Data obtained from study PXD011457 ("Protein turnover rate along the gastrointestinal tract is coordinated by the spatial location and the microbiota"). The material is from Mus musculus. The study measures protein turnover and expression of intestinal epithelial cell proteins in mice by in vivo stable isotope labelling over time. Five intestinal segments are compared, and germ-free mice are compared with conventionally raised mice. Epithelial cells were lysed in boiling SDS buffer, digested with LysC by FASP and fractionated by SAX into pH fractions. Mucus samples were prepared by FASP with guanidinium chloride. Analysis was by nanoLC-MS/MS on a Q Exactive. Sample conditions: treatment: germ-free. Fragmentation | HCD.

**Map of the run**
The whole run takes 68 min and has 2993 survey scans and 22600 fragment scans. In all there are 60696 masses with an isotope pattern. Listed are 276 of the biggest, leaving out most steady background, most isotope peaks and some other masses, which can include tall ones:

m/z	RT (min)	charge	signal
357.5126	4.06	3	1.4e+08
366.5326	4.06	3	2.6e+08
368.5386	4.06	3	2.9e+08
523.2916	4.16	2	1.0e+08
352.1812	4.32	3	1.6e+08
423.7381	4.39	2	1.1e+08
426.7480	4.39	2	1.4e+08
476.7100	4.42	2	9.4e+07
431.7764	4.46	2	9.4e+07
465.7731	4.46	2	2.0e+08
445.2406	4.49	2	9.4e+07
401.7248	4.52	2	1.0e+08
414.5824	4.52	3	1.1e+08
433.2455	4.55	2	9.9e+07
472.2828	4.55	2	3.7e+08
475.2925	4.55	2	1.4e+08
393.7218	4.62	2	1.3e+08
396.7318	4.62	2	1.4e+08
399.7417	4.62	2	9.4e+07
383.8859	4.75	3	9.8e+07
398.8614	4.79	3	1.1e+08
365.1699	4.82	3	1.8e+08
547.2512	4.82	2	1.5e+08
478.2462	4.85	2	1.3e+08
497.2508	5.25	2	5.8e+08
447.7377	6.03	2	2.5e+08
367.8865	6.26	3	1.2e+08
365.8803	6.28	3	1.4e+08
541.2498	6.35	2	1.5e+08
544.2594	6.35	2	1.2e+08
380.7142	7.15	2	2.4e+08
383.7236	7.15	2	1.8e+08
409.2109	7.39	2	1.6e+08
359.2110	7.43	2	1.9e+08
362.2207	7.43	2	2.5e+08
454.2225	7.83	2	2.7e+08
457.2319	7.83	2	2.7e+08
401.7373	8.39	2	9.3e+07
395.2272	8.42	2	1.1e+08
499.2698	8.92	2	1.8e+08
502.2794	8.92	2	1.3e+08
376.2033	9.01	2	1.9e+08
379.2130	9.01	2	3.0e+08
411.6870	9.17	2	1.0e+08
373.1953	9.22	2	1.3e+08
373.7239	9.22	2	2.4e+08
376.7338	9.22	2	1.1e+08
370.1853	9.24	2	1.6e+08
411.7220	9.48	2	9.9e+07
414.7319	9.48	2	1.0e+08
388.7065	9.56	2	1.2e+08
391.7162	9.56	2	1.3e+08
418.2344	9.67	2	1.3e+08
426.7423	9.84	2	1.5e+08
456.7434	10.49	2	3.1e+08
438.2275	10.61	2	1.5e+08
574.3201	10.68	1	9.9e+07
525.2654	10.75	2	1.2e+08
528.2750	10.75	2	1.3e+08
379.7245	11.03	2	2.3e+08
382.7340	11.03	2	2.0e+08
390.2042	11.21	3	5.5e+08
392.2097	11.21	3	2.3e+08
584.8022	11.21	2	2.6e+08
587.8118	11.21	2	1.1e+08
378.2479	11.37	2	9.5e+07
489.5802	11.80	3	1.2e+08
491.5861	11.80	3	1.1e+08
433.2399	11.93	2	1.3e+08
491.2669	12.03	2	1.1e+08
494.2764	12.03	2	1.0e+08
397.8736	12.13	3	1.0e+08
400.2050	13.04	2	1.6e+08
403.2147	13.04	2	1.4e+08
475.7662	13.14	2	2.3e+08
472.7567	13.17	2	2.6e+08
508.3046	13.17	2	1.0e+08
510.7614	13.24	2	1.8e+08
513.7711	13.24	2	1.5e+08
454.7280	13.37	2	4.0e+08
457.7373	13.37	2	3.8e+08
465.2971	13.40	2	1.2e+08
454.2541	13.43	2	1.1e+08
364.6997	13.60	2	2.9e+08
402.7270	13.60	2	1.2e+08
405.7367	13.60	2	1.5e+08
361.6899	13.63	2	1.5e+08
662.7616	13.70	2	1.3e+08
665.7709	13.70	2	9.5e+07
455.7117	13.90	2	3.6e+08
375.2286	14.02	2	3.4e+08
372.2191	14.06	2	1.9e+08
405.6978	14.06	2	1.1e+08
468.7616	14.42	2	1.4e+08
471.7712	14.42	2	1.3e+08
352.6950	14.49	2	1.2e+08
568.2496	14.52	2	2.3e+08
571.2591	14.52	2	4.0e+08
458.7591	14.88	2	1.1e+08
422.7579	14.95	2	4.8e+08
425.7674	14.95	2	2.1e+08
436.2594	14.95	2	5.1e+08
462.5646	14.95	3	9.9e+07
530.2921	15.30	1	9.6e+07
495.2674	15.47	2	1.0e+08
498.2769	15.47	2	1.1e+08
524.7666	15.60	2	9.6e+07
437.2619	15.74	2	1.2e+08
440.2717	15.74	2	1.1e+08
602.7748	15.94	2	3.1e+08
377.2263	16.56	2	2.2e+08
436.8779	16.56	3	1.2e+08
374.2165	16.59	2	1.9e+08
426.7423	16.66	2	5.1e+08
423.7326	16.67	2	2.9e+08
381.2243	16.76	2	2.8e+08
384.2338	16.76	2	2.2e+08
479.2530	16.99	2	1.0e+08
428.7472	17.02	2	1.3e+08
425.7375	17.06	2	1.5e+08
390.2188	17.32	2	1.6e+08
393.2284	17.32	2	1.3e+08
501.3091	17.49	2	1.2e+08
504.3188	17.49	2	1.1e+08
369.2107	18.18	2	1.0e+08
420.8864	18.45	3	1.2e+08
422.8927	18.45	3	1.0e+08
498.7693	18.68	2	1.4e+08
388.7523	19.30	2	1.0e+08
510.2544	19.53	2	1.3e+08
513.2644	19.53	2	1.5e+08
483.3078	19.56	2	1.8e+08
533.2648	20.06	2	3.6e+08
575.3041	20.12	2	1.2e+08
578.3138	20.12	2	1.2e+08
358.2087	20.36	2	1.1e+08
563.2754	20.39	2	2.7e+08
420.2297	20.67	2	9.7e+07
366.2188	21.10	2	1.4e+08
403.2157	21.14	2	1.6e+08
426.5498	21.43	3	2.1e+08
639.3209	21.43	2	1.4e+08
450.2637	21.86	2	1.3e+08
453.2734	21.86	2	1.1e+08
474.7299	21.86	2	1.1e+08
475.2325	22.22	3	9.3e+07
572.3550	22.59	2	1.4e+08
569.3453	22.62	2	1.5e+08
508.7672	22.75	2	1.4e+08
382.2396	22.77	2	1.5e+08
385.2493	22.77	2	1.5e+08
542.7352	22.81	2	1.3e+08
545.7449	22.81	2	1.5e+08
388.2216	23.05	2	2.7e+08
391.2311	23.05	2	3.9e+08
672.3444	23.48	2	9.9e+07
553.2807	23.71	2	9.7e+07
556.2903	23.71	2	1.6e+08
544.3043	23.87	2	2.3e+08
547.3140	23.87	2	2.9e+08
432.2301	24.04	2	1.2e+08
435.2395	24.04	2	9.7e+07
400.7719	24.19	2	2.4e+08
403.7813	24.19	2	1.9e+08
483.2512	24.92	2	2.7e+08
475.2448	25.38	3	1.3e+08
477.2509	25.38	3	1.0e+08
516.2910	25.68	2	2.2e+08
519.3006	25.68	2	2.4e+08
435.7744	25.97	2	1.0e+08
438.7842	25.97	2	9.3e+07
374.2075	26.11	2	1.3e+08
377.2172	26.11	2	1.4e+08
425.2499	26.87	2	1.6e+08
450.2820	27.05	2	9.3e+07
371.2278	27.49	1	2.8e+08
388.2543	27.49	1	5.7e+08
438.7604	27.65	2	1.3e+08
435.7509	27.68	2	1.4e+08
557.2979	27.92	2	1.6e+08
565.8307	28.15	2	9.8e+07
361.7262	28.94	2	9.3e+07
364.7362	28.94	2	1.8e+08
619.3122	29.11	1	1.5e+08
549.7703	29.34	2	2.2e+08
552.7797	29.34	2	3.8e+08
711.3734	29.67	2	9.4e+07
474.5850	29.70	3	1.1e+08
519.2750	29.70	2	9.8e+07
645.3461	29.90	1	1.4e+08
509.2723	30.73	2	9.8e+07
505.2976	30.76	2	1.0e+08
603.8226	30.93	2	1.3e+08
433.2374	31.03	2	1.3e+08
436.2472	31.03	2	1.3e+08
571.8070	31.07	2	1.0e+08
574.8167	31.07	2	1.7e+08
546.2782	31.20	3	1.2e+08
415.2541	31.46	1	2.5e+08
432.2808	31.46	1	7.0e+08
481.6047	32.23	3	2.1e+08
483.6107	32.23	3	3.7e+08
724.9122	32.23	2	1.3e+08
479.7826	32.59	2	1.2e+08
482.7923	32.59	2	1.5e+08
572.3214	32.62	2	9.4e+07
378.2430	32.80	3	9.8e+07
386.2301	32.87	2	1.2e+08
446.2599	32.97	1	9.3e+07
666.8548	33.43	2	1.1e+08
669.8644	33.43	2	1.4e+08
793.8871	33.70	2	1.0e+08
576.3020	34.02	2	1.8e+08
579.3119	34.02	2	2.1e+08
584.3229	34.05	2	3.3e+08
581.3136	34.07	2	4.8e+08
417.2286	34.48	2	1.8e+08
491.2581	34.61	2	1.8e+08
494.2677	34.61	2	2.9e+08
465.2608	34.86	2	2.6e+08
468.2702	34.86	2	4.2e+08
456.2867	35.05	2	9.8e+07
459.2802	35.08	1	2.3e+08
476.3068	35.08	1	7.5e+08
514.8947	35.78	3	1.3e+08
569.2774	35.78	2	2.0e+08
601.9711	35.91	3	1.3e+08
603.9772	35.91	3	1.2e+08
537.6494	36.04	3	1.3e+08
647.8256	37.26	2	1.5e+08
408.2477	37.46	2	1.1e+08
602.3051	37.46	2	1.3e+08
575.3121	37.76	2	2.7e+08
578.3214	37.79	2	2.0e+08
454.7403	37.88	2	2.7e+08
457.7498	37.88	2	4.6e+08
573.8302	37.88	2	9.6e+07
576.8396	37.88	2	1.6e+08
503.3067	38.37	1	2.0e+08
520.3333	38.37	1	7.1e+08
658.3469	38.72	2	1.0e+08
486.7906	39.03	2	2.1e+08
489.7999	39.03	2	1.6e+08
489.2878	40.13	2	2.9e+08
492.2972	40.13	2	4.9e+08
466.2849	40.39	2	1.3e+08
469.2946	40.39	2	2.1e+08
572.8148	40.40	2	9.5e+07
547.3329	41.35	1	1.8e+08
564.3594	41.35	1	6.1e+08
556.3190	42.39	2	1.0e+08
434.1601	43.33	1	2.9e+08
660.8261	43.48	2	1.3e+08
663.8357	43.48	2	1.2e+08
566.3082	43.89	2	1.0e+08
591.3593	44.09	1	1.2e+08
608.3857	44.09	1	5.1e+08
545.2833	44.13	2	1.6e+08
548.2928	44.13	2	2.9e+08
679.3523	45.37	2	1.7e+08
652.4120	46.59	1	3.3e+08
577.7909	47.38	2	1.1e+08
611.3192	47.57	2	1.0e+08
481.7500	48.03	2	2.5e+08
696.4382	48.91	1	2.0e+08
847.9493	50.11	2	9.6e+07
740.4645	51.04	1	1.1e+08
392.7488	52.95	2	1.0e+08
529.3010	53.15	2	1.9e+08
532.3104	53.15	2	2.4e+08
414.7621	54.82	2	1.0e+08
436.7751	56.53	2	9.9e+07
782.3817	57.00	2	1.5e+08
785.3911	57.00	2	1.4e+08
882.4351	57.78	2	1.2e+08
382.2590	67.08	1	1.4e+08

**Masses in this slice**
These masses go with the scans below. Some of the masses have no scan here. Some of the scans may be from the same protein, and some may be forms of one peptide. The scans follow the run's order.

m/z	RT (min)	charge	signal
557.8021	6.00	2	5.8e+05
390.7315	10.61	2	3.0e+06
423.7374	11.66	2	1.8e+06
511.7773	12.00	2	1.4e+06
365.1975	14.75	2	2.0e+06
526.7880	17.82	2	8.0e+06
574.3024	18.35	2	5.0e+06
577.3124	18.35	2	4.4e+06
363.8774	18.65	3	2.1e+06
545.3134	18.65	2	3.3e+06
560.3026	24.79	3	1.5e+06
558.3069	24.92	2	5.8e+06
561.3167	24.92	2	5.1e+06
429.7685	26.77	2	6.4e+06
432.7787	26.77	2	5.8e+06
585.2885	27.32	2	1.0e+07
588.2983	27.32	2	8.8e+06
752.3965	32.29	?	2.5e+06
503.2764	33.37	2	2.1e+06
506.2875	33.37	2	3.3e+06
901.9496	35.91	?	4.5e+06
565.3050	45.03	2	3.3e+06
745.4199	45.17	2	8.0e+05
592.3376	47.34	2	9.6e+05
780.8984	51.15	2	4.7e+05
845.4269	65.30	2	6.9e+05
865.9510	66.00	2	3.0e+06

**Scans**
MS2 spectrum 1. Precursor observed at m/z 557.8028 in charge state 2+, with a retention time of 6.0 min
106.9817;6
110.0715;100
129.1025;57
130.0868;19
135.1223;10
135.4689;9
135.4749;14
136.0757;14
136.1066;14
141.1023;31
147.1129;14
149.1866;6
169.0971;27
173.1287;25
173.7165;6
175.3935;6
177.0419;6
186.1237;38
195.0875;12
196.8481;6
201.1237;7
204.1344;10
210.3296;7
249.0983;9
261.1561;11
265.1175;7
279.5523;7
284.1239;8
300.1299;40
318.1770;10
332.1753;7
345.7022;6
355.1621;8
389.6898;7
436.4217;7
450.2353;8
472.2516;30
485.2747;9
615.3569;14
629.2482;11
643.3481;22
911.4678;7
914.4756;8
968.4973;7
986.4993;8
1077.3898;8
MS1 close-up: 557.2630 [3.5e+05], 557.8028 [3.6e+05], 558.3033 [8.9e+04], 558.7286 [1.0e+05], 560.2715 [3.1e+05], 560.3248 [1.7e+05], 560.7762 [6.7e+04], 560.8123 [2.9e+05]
Likeliest peptide: SIQRSAPGGGGK 0.99
From: LIM and SH3 domain protein 1 (Lasp1, Q61792)
Fragment assignments:
147.11	y1
204.13	y2
261.16	y3
318.18	y4
472.25	y6
914.48	y10
201.12	b2
643.35	b6
911.47	b10
968.50	b11
129.10	y1-H2O
130.09	y1-NH3
186.12	y2-H2O
173.13	a2
615.36	a6

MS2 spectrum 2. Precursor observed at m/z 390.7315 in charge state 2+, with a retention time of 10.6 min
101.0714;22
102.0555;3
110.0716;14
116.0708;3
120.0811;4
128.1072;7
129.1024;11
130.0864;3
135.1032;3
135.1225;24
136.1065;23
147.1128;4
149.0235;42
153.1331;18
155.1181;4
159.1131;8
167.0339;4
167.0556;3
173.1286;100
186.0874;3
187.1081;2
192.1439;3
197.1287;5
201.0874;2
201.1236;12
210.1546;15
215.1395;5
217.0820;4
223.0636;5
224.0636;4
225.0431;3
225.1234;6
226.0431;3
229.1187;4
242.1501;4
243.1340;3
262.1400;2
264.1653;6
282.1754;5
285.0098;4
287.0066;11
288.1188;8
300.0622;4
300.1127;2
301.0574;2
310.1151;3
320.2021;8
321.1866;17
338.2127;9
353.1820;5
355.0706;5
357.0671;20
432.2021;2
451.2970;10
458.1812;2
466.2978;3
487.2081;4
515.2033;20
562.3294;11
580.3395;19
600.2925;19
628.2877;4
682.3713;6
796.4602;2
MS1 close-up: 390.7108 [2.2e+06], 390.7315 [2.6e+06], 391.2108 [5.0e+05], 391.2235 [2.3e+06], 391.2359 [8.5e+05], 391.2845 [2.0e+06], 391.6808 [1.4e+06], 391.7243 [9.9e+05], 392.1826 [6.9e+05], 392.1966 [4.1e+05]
Likeliest peptide: TVEGAGLK(+6) 0.50; alternatively none of these 0.50
From: Protein FAM171A2 (Fam171a2, A2A699), if the peptide is right
Fragment assignments:
153.13	y1
451.30	y5
580.34	y6
201.12	b2
135.12	y1-H2O
136.11	y1-NH3
562.33	y6-H2O
173.13	a2
186.09	internal-GAG
242.15	internal-AGL
102.06	imm E

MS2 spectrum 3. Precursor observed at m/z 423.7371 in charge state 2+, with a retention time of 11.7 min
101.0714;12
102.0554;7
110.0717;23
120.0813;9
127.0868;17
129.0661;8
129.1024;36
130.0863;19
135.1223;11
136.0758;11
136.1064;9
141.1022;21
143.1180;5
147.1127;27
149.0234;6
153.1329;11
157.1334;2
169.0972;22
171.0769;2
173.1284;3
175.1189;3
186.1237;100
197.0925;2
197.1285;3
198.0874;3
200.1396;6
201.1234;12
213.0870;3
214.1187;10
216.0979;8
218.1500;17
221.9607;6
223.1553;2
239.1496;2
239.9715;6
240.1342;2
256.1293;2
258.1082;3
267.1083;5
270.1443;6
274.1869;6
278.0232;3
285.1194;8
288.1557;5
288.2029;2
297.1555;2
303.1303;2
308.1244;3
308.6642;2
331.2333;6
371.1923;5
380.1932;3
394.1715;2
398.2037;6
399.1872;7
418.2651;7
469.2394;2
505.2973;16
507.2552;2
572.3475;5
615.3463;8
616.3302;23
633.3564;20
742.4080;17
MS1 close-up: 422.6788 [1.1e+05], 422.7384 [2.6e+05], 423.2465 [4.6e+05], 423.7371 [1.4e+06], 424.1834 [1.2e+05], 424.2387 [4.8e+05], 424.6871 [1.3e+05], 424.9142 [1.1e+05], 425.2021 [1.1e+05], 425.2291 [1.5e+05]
Likeliest peptide: NVQSSLAK 0.99
From: Unconventional myosin-Va (Myo5c, E9Q1F5)
Fragment assignments:
147.11	y1
218.15	y2
331.23	y3
418.27	y4
505.30	y5
633.36	y6
214.12	b2
129.10	y1-H2O
130.09	y1-NH3
200.14	y2-H2O
201.12	y2-NH3
615.35	y6-H2O
616.33	y6-NH3
197.09	b2-NH3
186.12	a2
198.09	internal-QS-H2O
216.10	internal-QS
270.14	internal-SSL-H2O
285.12	internal-QSS-H2O
288.16	internal-SSL
303.13	internal-QSS
101.07	imm Q

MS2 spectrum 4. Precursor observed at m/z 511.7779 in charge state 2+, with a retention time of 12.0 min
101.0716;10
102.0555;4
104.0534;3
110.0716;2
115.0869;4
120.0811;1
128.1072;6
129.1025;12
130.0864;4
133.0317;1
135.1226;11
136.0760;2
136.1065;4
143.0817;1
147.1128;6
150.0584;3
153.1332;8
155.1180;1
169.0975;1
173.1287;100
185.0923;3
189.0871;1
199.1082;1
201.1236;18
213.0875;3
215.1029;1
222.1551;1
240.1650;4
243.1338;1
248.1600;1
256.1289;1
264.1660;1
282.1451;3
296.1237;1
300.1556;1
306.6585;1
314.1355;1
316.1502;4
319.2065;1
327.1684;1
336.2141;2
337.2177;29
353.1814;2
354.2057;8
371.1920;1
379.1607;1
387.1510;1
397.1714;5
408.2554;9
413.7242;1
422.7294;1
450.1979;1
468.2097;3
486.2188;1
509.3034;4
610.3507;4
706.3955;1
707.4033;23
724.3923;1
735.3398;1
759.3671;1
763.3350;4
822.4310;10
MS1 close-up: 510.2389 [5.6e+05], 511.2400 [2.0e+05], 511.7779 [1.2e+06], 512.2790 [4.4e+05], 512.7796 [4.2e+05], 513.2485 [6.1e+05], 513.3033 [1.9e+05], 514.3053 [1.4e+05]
Likeliest peptide: TVDPTTAPSK(+6) 0.99
From: Lysophosphatidic acid phosphatase type 6 (Acp6, Q8BP40)
Fragment assignments:
153.13	y1
240.17	y2
337.22	y3
408.26	y4
509.30	y5
610.35	y6
707.40	y7
354.21	y7²⁺
822.43	y8
201.12	b2
316.15	b3
135.12	y1-H2O
136.11	y1-NH3
222.16	y2-H2O
319.21	y3-H2O
173.13	a2
169.10	internal-AP
185.09	internal-PS
199.11	internal-PT
213.09	internal-DP
215.10	internal-VD
256.13	internal-APS
282.15	internal-PTT-H2O
296.12	internal-DPT-H2O
300.16	internal-PTT
314.14	internal-DPT
371.19	internal-PTTA

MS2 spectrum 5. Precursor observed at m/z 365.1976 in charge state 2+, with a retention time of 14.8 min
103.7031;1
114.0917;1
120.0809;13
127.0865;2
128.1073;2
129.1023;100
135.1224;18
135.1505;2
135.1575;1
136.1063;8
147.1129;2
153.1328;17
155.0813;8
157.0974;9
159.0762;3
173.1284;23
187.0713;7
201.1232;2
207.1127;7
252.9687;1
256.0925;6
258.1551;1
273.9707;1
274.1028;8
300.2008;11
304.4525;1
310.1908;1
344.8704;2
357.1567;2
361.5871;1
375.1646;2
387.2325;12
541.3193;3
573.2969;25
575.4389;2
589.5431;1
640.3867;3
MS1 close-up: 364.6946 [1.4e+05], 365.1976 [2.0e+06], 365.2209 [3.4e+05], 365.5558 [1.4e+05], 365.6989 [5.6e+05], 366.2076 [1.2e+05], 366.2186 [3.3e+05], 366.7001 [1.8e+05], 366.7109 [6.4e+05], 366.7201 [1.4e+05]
Likeliest peptide: GVGESFK(+6) 0.95
From: Hypoxia up-regulated protein 1 (Hyou1, Q9JKR6)
Fragment assignments:
153.13	y1
300.20	y2
387.23	y3
573.30	y5
157.10	b2
135.12	y1-H2O
136.11	y1-NH3
129.10	a2
159.08	internal-GE-CO
187.07	internal-GE
256.09	internal-GES-H2O
274.10	internal-GES
120.08	imm F

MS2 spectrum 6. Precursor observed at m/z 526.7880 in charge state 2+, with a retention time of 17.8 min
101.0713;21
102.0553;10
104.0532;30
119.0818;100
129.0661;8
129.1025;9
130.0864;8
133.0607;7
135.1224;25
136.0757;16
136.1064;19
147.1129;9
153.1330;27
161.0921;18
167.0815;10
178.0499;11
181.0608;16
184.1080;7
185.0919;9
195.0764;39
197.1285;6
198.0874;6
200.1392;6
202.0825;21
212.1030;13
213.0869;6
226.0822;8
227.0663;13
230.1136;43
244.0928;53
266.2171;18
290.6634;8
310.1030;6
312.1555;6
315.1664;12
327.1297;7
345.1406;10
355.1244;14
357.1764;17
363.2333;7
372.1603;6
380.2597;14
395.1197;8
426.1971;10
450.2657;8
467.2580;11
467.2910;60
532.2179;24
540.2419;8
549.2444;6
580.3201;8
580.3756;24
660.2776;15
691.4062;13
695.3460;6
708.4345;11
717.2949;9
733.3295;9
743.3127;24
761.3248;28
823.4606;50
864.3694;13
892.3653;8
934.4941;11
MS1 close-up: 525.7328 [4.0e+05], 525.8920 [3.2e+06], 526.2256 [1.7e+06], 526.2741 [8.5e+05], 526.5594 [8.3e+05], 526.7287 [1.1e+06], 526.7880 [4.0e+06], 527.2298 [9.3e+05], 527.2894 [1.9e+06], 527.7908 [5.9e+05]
Likeliest peptide: TQDQISNIK(+6) 0.99
From: LIM and SH3 domain protein 1 (Lasp1, Q61792)
Fragment assignments:
153.13	y1
266.22	y2
380.26	y3
467.29	y4
580.38	y5
708.43	y6
823.46	y7
230.11	b2
345.14	b3
135.12	y1-H2O
136.11	y1-NH3
363.23	y3-NH3
450.27	y4-NH3
691.41	y6-NH3
934.49	y8-NH3
467.26	y8-H2O²⁺
212.10	b2-H2O
213.09	b2-NH3
327.13	b3-H2O
315.17	internal-ISN
357.18	internal-DQI
101.07	imm Q

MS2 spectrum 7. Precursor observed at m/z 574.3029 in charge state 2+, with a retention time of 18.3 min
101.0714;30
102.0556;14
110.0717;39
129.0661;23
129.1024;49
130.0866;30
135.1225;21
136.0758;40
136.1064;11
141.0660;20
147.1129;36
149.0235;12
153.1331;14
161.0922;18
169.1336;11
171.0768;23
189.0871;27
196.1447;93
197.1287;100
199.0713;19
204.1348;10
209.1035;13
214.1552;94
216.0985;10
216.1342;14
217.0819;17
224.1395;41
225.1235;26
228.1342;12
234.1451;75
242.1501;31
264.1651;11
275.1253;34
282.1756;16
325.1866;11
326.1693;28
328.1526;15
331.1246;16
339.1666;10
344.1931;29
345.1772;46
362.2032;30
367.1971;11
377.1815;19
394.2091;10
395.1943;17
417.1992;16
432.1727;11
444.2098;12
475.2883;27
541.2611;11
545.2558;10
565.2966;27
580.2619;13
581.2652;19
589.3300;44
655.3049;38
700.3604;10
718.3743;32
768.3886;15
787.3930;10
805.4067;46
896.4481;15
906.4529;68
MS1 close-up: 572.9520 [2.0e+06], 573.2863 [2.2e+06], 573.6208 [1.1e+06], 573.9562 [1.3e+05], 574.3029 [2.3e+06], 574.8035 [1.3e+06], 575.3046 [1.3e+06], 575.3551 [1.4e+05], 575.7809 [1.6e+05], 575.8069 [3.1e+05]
Likeliest peptide: QLTSENLQSK 0.99
From: Electron transfer flavoprotein-ubiquinone oxidoreductase, mitochondrial (Etfdh, Q921G7)
Fragment assignments:
147.11	y1
234.15	y2
362.20	y3
475.29	y4
589.33	y5
718.37	y6
805.41	y7
906.45	y8
242.15	b2
129.10	y1-H2O
130.09	y1-NH3
216.13	y2-H2O
344.19	y3-H2O
345.18	y3-NH3
700.36	y6-H2O
787.39	y7-H2O
224.14	b2-H2O
225.12	b2-NH3
325.19	b3-H2O
326.17	b3-NH3
541.26	b5-H2O
655.30	b6-H2O
768.39	b7-H2O
896.45	b8-H2O
101.07	a1
214.16	a2
565.30	precursor-H2O²⁺
161.09	internal-TS-CO
171.08	internal-TS-H2O
189.09	internal-TS
199.07	internal-SE-H2O
216.10	internal-QS
217.08	internal-SE
228.13	internal-NL
331.12	internal-SEN
432.17	internal-TSEN
444.21	internal-SENL
102.06	imm E

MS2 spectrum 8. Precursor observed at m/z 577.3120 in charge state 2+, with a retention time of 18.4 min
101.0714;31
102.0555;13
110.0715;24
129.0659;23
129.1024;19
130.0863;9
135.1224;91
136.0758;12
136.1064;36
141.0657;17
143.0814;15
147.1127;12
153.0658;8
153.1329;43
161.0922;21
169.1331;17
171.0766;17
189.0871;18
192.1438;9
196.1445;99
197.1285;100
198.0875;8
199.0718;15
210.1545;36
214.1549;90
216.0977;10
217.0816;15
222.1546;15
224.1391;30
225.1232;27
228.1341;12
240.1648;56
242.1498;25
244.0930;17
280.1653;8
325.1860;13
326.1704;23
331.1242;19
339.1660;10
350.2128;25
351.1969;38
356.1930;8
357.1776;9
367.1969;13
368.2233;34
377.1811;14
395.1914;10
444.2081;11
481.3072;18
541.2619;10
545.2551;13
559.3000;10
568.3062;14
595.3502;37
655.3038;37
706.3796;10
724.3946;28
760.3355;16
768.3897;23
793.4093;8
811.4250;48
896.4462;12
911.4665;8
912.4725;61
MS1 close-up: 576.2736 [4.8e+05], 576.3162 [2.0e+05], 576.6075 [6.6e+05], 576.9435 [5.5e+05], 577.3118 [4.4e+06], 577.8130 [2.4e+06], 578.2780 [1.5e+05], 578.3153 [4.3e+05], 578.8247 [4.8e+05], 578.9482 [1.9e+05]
Relative to scan 7, this peptide measures about 6.02 Da heavier. The peaks in common include that scan's b2. Shifted by that mass: that scan's y1 to 153.13, y2 to 240.16, y3 to 368.22, y4 to 481.31, y5 to 595.35.
Likeliest peptide: QLTSENLQSK(+6) 0.99
From: Electron transfer flavoprotein-ubiquinone oxidoreductase, mitochondrial (Etfdh, Q921G7)
Fragment assignments:
153.13	y1
240.16	y2
368.22	y3
481.31	y4
595.35	y5
724.39	y6
811.43	y7
912.47	y8
242.15	b2
135.12	y1-H2O
136.11	y1-NH3
222.15	y2-H2O
350.21	y3-H2O
351.20	y3-NH3
706.38	y6-H2O
793.41	y7-H2O
224.14	b2-H2O
225.12	b2-NH3
325.19	b3-H2O
326.17	b3-NH3
541.26	b5-H2O
655.30	b6-H2O
768.39	b7-H2O
896.45	b8-H2O
101.07	a1
214.15	a2
568.31	precursor-H2O²⁺
161.09	internal-TS-CO
171.08	internal-TS-H2O
189.09	internal-TS
198.09	internal-QS-H2O
199.07	internal-SE-H2O
216.10	internal-QS
217.08	internal-SE
228.13	internal-NL
244.09	internal-EN
331.12	internal-SEN
339.17	internal-ENL-H2O
356.19	internal-NLQ
357.18	internal-ENL
444.21	internal-SENL
102.06	imm E

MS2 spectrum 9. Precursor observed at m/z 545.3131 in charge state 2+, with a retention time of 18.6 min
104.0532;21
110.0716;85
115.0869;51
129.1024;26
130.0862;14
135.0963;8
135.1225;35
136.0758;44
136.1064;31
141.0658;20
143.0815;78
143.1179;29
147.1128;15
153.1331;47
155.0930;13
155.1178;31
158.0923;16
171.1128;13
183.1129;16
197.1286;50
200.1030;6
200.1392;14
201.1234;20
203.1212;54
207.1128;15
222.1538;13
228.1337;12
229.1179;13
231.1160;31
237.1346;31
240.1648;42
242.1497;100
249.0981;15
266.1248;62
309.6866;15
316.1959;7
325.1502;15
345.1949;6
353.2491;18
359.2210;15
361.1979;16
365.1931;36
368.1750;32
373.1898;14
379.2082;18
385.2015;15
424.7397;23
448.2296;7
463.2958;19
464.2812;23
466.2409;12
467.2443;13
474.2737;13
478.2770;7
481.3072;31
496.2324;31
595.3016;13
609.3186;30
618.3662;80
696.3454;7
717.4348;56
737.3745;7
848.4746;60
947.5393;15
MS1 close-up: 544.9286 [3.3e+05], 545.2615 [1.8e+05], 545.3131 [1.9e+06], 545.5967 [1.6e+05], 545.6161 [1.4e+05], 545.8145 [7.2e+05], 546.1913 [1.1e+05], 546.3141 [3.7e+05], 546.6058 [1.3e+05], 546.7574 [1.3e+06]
Likeliest peptide: AAVMVHQLSK(+6) 0.99
From: Catenin beta-1 (Ctnnb1, Q02248)
Fragment assignments:
153.13	y1
240.16	y2
353.25	y3
481.31	y4
618.37	y5
309.69	y5²⁺
717.43	y6
359.22	y6²⁺
848.47	y7
424.74	y7²⁺
947.54	y8
474.27	y8²⁺
143.08	b2
242.15	b3
373.19	b4
609.32	b6
737.37	b7
135.12	y1-H2O
136.11	y1-NH3
222.15	y2-H2O
463.30	y4-H2O
464.28	y4-NH3
115.09	a2
345.19	a4
143.12	internal-AV-CO
171.11	internal-AV
183.11	internal-LS-H2O
201.12	internal-LS
203.12	internal-VM-CO
231.12	internal-VM
237.13	internal-VH
266.12	internal-HQ
365.19	internal-VHQ
368.18	internal-MVH
379.21	internal-HQL
466.24	internal-HQLS
467.24	internal-VMVH
478.28	internal-VHQL
496.23	internal-MVHQ
104.05	imm M
110.07	imm H

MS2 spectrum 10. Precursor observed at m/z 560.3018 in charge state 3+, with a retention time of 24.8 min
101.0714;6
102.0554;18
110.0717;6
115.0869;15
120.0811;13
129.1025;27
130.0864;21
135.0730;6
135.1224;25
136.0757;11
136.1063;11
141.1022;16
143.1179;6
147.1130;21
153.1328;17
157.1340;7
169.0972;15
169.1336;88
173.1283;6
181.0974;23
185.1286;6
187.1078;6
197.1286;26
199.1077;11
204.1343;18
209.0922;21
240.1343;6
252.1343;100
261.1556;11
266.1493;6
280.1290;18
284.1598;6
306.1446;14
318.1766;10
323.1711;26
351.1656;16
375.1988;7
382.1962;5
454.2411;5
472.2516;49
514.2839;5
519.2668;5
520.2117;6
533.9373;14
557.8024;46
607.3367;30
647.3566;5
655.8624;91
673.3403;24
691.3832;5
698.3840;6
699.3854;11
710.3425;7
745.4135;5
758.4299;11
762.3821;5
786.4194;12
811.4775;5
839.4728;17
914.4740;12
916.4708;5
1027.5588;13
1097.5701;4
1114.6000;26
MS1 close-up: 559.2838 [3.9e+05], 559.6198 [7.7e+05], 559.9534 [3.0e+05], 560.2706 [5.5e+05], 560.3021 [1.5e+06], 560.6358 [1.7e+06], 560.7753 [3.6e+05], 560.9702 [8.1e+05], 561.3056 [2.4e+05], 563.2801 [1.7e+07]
Against scan 1, this peptide measures about 564.29 Da heavier. The peaks in common include that scan's y1, y2, y3, y4, y6 and y10.
Likeliest peptide: EPAAPVSIQRSAPGGGGK 0.99
From: LIM and SH3 domain protein 1 (Lasp1, Q61792)
Fragment assignments:
147.11	y1
204.13	y2
261.16	y3
318.18	y4
375.20	y5
472.25	y6
786.42	y9
914.47	y10
1027.56	y11
514.28	y11²⁺
1114.60	y12
557.80	y12²⁺
607.34	y13²⁺
655.86	y14²⁺
691.38	y15²⁺
129.10	y1-H2O
130.09	y1-NH3
187.11	y2-NH3
1097.57	y12-NH3
209.09	b2-H2O
280.13	b3-H2O
351.17	b4-H2O
102.06	a1
199.11	a2
141.10	internal-PA-CO
169.10	internal-PA
169.13	internal-PV-CO
197.13	internal-PV
240.13	internal-PAA
266.15	internal-PVS-H2O
284.16	internal-PVS
101.07	imm Q

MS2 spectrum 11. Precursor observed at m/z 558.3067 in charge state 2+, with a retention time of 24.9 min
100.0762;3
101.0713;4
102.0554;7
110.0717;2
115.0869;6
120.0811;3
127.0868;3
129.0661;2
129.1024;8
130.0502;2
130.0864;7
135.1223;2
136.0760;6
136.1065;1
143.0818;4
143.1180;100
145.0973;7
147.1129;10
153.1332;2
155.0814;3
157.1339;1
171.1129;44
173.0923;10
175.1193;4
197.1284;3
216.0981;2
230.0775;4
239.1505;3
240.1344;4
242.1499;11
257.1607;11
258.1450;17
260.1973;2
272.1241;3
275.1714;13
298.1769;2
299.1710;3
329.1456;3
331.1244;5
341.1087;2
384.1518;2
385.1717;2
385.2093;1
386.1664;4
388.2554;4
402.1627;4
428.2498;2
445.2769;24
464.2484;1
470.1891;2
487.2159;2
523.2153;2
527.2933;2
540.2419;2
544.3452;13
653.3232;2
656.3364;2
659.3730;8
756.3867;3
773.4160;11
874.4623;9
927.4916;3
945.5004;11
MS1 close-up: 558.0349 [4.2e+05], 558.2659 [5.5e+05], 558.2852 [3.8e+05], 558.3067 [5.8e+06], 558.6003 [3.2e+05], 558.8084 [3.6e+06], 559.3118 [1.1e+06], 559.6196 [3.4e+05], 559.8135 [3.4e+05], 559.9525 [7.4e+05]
Likeliest peptide: GIATNDVGIQK 0.99
From: Electron transfer flavoprotein-ubiquinone oxidoreductase, mitochondrial (Etfdh, Q921G7)
Fragment assignments:
147.11	y1
275.17	y2
388.26	y3
445.28	y4
544.35	y5
659.37	y6
773.42	y7
874.46	y8
945.50	y9
171.11	b2
242.15	b3
129.10	y1-H2O
130.09	y1-NH3
257.16	y2-H2O
258.15	y2-NH3
428.25	y4-NH3
756.39	y7-NH3
927.49	y9-H2O
464.25	y9-H2O²⁺
653.32	b7-H2O
143.12	a2
145.10	internal-AT-CO
155.08	internal-AT-H2O
173.09	internal-AT
216.10	internal-TN
230.08	internal-ND
272.12	internal-DVG
299.17	internal-GIQ
329.15	internal-NDV
331.12	internal-TND
385.21	internal-DVGI
386.17	internal-NDVG
402.16	internal-ATND
101.07	imm Q

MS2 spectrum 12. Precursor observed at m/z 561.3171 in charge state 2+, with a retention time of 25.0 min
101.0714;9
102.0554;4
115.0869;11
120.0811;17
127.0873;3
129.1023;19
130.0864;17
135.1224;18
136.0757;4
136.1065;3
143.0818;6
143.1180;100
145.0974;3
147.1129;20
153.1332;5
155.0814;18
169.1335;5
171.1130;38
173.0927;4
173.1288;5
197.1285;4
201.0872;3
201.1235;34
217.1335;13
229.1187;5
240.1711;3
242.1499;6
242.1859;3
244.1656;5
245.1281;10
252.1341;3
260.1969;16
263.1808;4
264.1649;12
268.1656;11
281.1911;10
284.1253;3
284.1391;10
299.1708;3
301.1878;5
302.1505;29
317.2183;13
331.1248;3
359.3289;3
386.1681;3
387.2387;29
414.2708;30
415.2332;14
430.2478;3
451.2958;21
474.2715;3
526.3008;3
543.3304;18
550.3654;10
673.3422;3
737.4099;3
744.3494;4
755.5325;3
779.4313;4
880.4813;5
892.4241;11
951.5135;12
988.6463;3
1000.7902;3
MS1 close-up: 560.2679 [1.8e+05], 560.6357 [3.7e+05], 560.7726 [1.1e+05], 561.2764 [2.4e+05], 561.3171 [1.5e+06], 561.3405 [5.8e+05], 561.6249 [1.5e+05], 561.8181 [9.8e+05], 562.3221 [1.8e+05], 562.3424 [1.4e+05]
Against scan 11, the neutral mass is about 6.02 Da heavier. Recurring here: scan 11's b2 and b3. Moved by the same mass: scan 11's y1 to 153.13, y2 to 281.19, y4 to 451.30, y5 to 550.37, y7 to 779.43.
Likeliest peptide: GIATNDVGIQK(+6) 0.99
From: Electron transfer flavoprotein-ubiquinone oxidoreductase, mitochondrial (Etfdh, Q921G7)
Fragment assignments:
153.13	y1
281.19	y2
451.30	y4
550.37	y5
779.43	y7
880.48	y8
951.51	y9
171.11	b2
242.15	b3
135.12	y1-H2O
136.11	y1-NH3
263.18	y2-H2O
264.16	y2-NH3
143.12	a2
299.17	internal-GIQ
331.12	internal-TND
386.17	internal-NDVG
101.07	imm Q

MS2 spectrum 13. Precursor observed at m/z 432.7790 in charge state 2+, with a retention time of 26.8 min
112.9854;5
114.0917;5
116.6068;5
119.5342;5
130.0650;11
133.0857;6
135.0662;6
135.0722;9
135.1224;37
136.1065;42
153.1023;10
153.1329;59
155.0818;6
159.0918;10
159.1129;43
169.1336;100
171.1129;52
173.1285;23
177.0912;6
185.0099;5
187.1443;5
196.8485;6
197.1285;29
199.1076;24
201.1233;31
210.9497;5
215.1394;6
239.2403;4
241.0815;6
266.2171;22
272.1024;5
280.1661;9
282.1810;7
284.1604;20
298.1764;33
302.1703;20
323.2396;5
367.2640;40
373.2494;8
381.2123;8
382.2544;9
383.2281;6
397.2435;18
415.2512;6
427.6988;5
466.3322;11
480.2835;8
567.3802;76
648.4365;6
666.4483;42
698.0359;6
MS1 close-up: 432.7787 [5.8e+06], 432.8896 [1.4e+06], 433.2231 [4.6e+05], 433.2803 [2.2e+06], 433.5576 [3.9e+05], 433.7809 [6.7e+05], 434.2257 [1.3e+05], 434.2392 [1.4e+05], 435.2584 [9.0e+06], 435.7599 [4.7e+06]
Likeliest peptide: TPVTVTLK(+6) 0.99
From: Hypoxia up-regulated protein 1 (Hyou1, Q9JKR6)
Fragment assignments:
153.13	y1
266.22	y2
367.26	y3
466.33	y4
567.38	y5
666.45	y6
382.25	y7²⁺
199.11	b2
298.18	b3
135.12	y1-H2O
136.11	y1-NH3
648.44	y6-H2O
373.25	y7-H2O²⁺
280.17	b3-H2O
381.21	b4-H2O
480.28	b5-H2O
171.11	a2
169.13	internal-PV-CO
173.13	internal-VT-CO
187.14	internal-TL-CO
197.13	internal-PV
201.12	internal-VT
215.14	internal-TL
284.16	internal-TVT-H2O
302.17	internal-TVT
397.24	internal-PVTV

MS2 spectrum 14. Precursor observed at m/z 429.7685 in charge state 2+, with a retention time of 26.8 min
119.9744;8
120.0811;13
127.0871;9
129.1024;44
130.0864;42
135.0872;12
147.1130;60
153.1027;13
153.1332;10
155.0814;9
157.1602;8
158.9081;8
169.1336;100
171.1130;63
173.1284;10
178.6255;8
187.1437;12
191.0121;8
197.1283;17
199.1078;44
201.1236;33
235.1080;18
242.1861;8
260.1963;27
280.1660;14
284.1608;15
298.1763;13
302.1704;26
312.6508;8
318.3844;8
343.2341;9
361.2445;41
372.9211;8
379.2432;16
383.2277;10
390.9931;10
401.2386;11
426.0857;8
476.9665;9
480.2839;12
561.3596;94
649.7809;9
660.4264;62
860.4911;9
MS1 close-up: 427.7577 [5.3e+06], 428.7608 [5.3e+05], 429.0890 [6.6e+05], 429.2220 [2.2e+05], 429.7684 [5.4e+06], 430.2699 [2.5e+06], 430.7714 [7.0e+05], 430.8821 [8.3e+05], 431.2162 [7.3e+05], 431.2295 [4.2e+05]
Against scan 13, the neutral mass is about 6.02 Da lighter. Recurring here: scan 13's b2 and b3. Moved by the same mass: that scan's y1 to 147.11, y2 to 260.20, y3 to 361.24, y5 to 561.36, y6 to 660.43.
Likeliest peptide: TPVTVTLK 0.99
From: Hypoxia up-regulated protein 1 (Hyou1, Q9JKR6)
Fragment assignments:
147.11	y1
260.20	y2
361.24	y3
561.36	y5
660.43	y6
379.24	y7²⁺
199.11	b2
298.18	b3
129.10	y1-H2O
130.09	y1-NH3
242.19	y2-H2O
343.23	y3-H2O
280.17	b3-H2O
480.28	b5-H2O
171.11	a2
169.13	internal-PV-CO
173.13	internal-VT-CO
197.13	internal-PV
201.12	internal-VT
284.16	internal-TVT-H2O
302.17	internal-TVT
401.24	internal-VTVT

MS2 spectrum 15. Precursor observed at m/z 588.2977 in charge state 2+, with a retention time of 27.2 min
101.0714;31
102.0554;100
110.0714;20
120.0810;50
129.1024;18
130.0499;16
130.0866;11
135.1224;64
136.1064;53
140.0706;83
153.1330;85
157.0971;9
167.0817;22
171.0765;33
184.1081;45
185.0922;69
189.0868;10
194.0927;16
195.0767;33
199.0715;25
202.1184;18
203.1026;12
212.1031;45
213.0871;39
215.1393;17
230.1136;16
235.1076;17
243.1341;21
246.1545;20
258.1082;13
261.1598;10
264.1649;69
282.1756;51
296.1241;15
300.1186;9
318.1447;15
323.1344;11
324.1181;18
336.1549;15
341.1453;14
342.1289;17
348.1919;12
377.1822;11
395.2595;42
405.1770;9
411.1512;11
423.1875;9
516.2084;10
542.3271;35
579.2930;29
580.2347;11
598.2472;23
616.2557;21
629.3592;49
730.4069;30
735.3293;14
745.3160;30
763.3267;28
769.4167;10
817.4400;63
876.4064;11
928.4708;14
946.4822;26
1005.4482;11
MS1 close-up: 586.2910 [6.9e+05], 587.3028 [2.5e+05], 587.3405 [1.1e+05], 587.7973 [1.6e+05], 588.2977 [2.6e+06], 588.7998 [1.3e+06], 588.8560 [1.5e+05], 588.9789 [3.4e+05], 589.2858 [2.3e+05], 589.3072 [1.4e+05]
Likeliest peptide: QTESTSFLEK(+6) 0.99
From: Proteasome subunit alpha type-6 (Psma6, Q9QUM9)
Fragment assignments:
153.13	y1
282.18	y2
395.26	y3
542.33	y4
629.36	y5
730.41	y6
817.44	y7
946.48	y8
230.11	b2
135.12	y1-H2O
136.11	y1-NH3
264.16	y2-H2O
928.47	y8-H2O
212.10	b2-H2O
213.09	b2-NH3
341.15	b3-H2O
342.13	b3-NH3
616.26	b6-H2O
763.33	b7-H2O
876.41	b8-H2O
1005.45	b9-H2O
101.07	a1
202.12	a2
579.29	precursor-H2O²⁺
171.08	internal-ST-H2O
189.09	internal-ST
215.14	internal-LE-CO
235.11	internal-SF
243.13	internal-LE
261.16	internal-FL
318.14	internal-TSF-H2O
336.15	internal-TSF
348.19	internal-SFL
423.19	internal-STSF
102.06	imm E
120.08	imm F

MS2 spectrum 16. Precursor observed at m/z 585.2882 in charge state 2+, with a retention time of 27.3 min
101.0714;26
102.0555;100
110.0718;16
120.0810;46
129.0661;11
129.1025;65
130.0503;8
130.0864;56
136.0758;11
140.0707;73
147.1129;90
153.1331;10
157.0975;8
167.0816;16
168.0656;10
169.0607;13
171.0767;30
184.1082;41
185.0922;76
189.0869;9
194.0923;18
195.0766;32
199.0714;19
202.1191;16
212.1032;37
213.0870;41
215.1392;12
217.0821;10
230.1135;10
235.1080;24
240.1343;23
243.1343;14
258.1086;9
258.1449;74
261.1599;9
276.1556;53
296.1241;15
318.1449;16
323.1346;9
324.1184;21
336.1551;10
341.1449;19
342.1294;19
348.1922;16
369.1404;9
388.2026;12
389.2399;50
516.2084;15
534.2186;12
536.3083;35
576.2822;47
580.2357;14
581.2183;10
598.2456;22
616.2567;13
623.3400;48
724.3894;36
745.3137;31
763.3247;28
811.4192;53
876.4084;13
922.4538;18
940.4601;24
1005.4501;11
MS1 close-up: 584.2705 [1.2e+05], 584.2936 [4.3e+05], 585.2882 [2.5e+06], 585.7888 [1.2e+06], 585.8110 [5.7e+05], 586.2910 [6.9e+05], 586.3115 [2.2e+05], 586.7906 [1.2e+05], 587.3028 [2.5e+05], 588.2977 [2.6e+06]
Against scan 15, this peptide measures about 6.02 Da lighter. Recurring here: scan 15's b2. Moved by the same mass: scan 15's y1 to 147.11, y2 to 276.16, y3 to 389.24, y4 to 536.31, y5 to 623.34.
Likeliest peptide: QTESTSFLEK 0.99
From: Proteasome subunit alpha type-6 (Psma6, Q9QUM9)
Fragment assignments:
147.11	y1
276.16	y2
389.24	y3
536.31	y4
623.34	y5
724.39	y6
811.42	y7
940.46	y8
230.11	b2
129.10	y1-H2O
130.09	y1-NH3
258.14	y2-H2O
922.45	y8-H2O
212.10	b2-H2O
213.09	b2-NH3
341.14	b3-H2O
342.13	b3-NH3
616.26	b6-H2O
763.32	b7-H2O
876.41	b8-H2O
1005.45	b9-H2O
101.07	a1
202.12	a2
576.28	precursor-H2O²⁺
171.08	internal-ST-H2O
189.09	internal-ST
199.07	internal-ES-H2O
215.14	internal-LE-CO
217.08	internal-ES
235.11	internal-SF
243.13	internal-LE
261.16	internal-FL
318.14	internal-TSF-H2O
336.16	internal-TSF
348.19	internal-SFL
102.06	imm E
120.08	imm F

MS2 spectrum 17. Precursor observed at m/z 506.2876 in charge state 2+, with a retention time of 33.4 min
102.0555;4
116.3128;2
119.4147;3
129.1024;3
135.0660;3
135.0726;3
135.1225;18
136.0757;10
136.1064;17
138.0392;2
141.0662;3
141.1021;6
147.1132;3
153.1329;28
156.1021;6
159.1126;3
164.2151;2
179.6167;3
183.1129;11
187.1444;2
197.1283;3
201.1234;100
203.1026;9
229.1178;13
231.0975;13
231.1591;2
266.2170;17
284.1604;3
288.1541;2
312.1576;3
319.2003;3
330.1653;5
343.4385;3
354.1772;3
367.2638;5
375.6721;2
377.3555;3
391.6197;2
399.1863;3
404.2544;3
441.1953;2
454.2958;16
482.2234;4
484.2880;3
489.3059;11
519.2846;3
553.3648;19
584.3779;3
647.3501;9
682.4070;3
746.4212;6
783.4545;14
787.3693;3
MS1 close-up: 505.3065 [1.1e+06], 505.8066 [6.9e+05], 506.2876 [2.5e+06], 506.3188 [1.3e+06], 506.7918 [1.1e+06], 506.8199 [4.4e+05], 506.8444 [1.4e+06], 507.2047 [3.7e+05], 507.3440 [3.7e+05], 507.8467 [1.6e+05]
Likeliest peptide: DLTEVSTLK(+6) 0.99
From: DCC-interacting protein 13-beta (Appl2, Q8K3G9)
Fragment assignments:
153.13	y1
266.22	y2
367.26	y3
454.30	y4
553.36	y5
682.41	y6
783.45	y7
229.12	b2
330.17	b3
135.12	y1-H2O
136.11	y1-NH3
312.16	b3-H2O
441.20	b4-H2O
201.12	a2
203.10	internal-TE-CO
231.10	internal-TE
288.15	internal-VST
102.06	imm E

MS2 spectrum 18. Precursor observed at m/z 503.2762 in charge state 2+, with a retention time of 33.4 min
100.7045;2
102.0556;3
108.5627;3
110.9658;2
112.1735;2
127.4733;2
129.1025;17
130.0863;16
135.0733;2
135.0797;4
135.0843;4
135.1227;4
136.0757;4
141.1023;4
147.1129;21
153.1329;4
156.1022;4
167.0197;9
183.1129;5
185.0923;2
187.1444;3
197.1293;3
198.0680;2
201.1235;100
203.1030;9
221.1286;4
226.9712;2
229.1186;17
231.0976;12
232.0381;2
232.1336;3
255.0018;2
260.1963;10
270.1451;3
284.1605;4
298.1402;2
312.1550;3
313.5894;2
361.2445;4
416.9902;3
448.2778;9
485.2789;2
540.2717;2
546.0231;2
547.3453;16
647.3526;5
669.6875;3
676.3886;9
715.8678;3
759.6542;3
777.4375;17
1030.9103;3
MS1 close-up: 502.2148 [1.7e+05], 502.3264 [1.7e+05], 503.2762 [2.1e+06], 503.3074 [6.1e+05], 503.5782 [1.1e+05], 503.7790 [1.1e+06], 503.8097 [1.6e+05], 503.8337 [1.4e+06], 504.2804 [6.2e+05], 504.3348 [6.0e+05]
Compared with scan 17, the neutral mass is about 6.02 Da lighter. The peaks in common include scan 17's b2. Moved by the same mass: scan 17's y1 to 147.11, y2 to 260.20, y3 to 361.24, y4 to 448.28, y5 to 547.35.
Likeliest peptide: DLTEVSTLK 0.99
From: DCC-interacting protein 13-beta (Appl2, Q8K3G9)
Fragment assignments:
147.11	y1
260.20	y2
361.24	y3
448.28	y4
547.35	y5
676.39	y6
777.44	y7
229.12	b2
129.10	y1-H2O
130.09	y1-NH3
312.16	b3-H2O
540.27	b5-H2O
201.12	a2
203.10	internal-TE-CO
231.10	internal-TE
102.06	imm E

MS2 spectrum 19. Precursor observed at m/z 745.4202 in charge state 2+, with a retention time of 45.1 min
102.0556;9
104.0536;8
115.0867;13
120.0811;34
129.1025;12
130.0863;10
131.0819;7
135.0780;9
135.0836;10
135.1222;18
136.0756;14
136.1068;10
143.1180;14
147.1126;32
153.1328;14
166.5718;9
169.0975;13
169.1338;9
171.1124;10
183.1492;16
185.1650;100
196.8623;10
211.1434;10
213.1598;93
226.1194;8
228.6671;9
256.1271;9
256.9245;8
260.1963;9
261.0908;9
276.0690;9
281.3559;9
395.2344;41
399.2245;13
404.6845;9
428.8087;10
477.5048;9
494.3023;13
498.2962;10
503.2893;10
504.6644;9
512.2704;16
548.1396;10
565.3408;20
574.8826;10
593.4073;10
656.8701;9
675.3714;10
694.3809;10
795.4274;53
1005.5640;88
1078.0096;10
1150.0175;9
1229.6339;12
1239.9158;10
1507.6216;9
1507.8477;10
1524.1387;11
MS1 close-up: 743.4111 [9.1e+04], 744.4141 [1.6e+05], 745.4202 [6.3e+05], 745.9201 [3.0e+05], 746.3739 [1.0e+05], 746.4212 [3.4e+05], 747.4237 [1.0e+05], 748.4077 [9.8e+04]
Likeliest peptide: VLASNPITEAVGNAK(+6) 0.99
From: Unconventional myosin-Va (Myo5c, E9Q1F5)
Fragment assignments:
153.13	y1
395.23	y4
494.30	y5
565.34	y6
694.38	y7
795.43	y8
1005.56	y10
503.29	y10²⁺
213.16	b2
135.12	y1-H2O
136.11	y1-NH3
185.17	a2
143.12	internal-AV-CO
171.11	internal-AV
183.15	internal-PI-CO
211.14	internal-PI
512.27	internal-PITEA
102.06	imm E

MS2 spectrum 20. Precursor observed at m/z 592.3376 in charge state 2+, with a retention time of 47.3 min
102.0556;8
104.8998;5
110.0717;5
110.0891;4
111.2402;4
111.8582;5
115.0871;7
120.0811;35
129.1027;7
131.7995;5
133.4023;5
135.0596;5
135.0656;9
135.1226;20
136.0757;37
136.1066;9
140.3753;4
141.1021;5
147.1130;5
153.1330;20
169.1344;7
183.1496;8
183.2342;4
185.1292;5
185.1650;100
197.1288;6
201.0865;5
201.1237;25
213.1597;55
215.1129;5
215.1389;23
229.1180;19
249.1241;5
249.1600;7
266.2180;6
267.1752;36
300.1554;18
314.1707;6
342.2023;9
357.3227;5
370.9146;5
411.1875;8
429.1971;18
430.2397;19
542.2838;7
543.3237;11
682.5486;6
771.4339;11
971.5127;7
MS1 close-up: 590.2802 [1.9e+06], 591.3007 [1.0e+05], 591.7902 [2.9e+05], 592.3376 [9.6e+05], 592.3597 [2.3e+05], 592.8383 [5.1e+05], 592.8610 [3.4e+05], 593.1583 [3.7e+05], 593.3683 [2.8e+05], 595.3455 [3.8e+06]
Likeliest peptide: VLEALDLYNK(+6) 0.99
From: Signal transducing adapter molecule 2 (Stam2, O88811)
Fragment assignments:
153.13	y1
267.18	y2
430.24	y3
543.32	y4
771.43	y6
971.51	y8
213.16	b2
342.20	b3
135.12	y1-H2O
136.11	y1-NH3
185.17	a2
185.13	internal-AL
201.09	internal-EA
201.12	internal-LD-CO
229.12	internal-LD
300.16	internal-ALD
314.17	internal-LEA
429.20	internal-EALD
102.06	imm E
136.08	imm Y

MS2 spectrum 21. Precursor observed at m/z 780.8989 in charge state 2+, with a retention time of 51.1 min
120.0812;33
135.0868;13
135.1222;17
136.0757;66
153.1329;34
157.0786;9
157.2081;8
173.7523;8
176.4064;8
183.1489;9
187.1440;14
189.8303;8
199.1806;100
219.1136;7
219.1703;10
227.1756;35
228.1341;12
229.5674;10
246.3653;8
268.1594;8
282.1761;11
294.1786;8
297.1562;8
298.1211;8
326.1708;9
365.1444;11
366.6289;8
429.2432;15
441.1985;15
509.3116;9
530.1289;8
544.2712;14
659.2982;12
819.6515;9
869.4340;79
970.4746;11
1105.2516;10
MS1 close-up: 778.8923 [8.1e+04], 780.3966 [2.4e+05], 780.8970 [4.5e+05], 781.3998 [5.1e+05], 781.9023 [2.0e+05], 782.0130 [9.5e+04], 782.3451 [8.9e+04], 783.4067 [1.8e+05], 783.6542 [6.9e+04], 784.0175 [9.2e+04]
Likeliest peptide: ILNSYTPIDDFEK(+6) 0.99
From: Unconventional myosin-Va (Myo5c, E9Q1F5)
Fragment assignments:
153.13	y1
282.18	y2
429.24	y3
544.27	y4
659.30	y5
869.43	y7
970.47	y8
227.18	b2
135.12	y1-H2O
199.18	a2
228.13	internal-LN
326.17	internal-PID
365.14	internal-NSY
441.20	internal-PIDD
120.08	imm F
136.08	imm Y

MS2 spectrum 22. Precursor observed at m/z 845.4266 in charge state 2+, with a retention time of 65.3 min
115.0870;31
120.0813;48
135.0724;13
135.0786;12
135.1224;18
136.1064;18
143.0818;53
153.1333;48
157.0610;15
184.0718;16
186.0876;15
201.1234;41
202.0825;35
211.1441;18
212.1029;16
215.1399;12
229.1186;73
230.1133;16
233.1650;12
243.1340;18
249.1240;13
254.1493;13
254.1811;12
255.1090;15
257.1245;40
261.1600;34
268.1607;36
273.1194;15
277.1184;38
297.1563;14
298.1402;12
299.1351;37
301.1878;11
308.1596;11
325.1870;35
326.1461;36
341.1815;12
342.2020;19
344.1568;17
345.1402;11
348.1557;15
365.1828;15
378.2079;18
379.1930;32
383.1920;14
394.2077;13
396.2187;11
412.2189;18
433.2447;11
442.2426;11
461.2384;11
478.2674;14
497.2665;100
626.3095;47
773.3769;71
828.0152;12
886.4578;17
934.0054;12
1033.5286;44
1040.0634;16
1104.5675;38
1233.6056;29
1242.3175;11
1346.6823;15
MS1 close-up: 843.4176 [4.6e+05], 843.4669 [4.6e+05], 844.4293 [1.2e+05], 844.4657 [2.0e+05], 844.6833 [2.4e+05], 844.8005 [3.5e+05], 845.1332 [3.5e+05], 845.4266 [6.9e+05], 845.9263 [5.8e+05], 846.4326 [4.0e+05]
Likeliest peptide: AANSLEAFIFETQDK(+6) 0.99
From: Hypoxia up-regulated protein 1 (Hyou1, Q9JKR6)
Fragment assignments:
153.13	y1
268.16	y2
396.22	y3
497.27	y4
626.31	y5
773.38	y6
886.46	y7
1033.53	y8
1104.57	y9
1233.61	y10
1346.68	y11
143.08	b2
257.12	b3
344.16	b4
135.12	y1-H2O
136.11	y1-NH3
378.21	y3-H2O
379.19	y3-NH3
326.15	b4-H2O
115.09	a2
184.07	internal-NS-H2O
186.09	internal-AN
201.12	internal-SL
202.08	internal-NS
212.10	internal-TQ-H2O
215.14	internal-LE-CO
230.11	internal-TQ
233.17	internal-FI-CO
243.13	internal-LE
249.12	internal-FE-CO
255.11	internal-ANS-H2O
261.16	internal-FI
273.12	internal-ANS
277.12	internal-FE
345.14	internal-TQD
348.16	internal-EAF
461.24	internal-LEAF
120.08	imm F

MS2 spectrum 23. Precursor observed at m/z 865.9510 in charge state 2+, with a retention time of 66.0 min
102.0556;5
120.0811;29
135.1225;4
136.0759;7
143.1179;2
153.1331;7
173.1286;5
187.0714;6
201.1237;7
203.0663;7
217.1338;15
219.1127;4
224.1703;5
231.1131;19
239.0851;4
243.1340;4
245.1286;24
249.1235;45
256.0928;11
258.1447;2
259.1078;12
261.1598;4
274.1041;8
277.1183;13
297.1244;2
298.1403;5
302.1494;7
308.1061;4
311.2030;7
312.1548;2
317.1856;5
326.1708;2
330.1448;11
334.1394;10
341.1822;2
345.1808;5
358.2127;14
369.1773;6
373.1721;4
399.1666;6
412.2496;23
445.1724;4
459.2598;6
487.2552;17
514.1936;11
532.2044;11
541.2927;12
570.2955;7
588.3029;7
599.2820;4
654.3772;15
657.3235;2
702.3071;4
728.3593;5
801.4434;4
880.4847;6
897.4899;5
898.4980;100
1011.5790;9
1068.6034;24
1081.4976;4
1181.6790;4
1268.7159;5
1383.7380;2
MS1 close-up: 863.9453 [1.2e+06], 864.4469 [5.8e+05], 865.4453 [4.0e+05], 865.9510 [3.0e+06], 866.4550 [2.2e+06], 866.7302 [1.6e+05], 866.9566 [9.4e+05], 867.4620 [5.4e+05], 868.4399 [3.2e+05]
Likeliest peptide: EFADSLGIPFLETSAK(+6) 0.99
From: Ras-related protein Rab-1A (Rab1a, P62821)
Fragment assignments:
153.13	y1
224.17	y2
311.20	y3
412.25	y4
541.29	y5
654.38	y6
801.44	y7
898.50	y8
1011.58	y9
1068.60	y10
1181.68	y11
1268.72	y12
1383.74	y13
277.12	b2
135.12	y1-H2O
880.48	y8-H2O
259.11	b2-H2O
330.14	b3-H2O
445.17	b4-H2O
532.20	b5-H2O
702.31	b7-H2O
102.06	a1
249.12	a2
173.13	internal-SL-CO
187.07	internal-AD
201.12	internal-SL
203.07	internal-DS
217.13	internal-PF-CO
219.11	internal-FA
243.13	internal-LE
245.13	internal-PF
256.09	internal-ADS-H2O
258.14	internal-SLG
261.16	internal-FL
274.10	internal-ADS
334.14	internal-FAD
358.21	internal-IPF
373.17	internal-DSLG
487.26	internal-PFLE
588.30	internal-PFLET
120.08	imm F

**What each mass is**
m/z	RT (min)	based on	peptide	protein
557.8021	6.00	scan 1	SIQRSAPGGGGK	Lasp1
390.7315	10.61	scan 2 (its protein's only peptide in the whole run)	TVEGAGLK(+6) (uncertain)	Fam171a2, if the peptide is right (rests on one peptide)
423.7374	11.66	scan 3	NVQSSLAK	Myo5c
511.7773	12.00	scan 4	TVDPTTAPSK(+6)	Acp6
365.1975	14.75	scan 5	GVGESFK(+6)	Hyou1
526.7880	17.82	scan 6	TQDQISNIK(+6)	Lasp1
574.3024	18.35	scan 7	QLTSENLQSK	Etfdh
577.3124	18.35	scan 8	QLTSENLQSK(+6)	Etfdh
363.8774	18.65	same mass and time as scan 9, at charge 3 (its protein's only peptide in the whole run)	AAVMVHQLSK(+6)	Ctnnb1 (rests on one peptide)
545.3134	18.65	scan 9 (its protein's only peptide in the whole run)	AAVMVHQLSK(+6)	Ctnnb1 (rests on one peptide)
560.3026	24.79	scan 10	EPAAPVSIQRSAPGGGGK	Lasp1
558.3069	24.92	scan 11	GIATNDVGIQK	Etfdh
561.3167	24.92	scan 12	GIATNDVGIQK(+6)	Etfdh
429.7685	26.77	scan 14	TPVTVTLK	Hyou1
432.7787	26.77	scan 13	TPVTVTLK(+6)	Hyou1
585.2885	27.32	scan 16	QTESTSFLEK	Psma6
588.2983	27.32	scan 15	QTESTSFLEK(+6)	Psma6
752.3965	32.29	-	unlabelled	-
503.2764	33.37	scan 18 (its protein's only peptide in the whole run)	DLTEVSTLK	Appl2 (rests on one peptide)
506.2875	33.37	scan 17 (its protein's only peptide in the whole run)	DLTEVSTLK(+6)	Appl2 (rests on one peptide)
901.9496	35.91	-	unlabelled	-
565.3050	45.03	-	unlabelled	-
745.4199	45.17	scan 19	VLASNPITEAVGNAK(+6)	Myo5c
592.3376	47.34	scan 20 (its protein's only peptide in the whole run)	VLEALDLYNK(+6)	Stam2 (rests on one peptide)
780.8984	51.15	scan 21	ILNSYTPIDDFEK(+6)	Myo5c
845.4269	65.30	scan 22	AANSLEAFIFETQDK(+6)	Hyou1
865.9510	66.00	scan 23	EFADSLGIPFLETSAK(+6)	Rab1a

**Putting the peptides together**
- Scans 1, 6 and 10: 3 peptides of LIM and SH3 domain protein 1 (Lasp1, Q61792). These scans cover residues 113-121 and 190-207 of its 263 residues.
- Scans 3, 19 and 21: 3 peptides of Unconventional myosin-Va (Myo5c, E9Q1F5). These scans cover residues 194-208, 1621-1628 and 1669-1681 of its 1742 residues.
- Scans 5, 13, 14 and 22: 3 peptides of Hypoxia up-regulated protein 1 (Hyou1, Q9JKR6). These scans cover residues 68-75, 523-529 and 739-753 of its 999 residues.
- Scans 7, 8, 11 and 12: 2 peptides of Electron transfer flavoprotein-ubiquinone oxidoreductase, mitochondrial (Etfdh, Q921G7). These scans cover residues 212-222 and 416-425 of its 616 residues.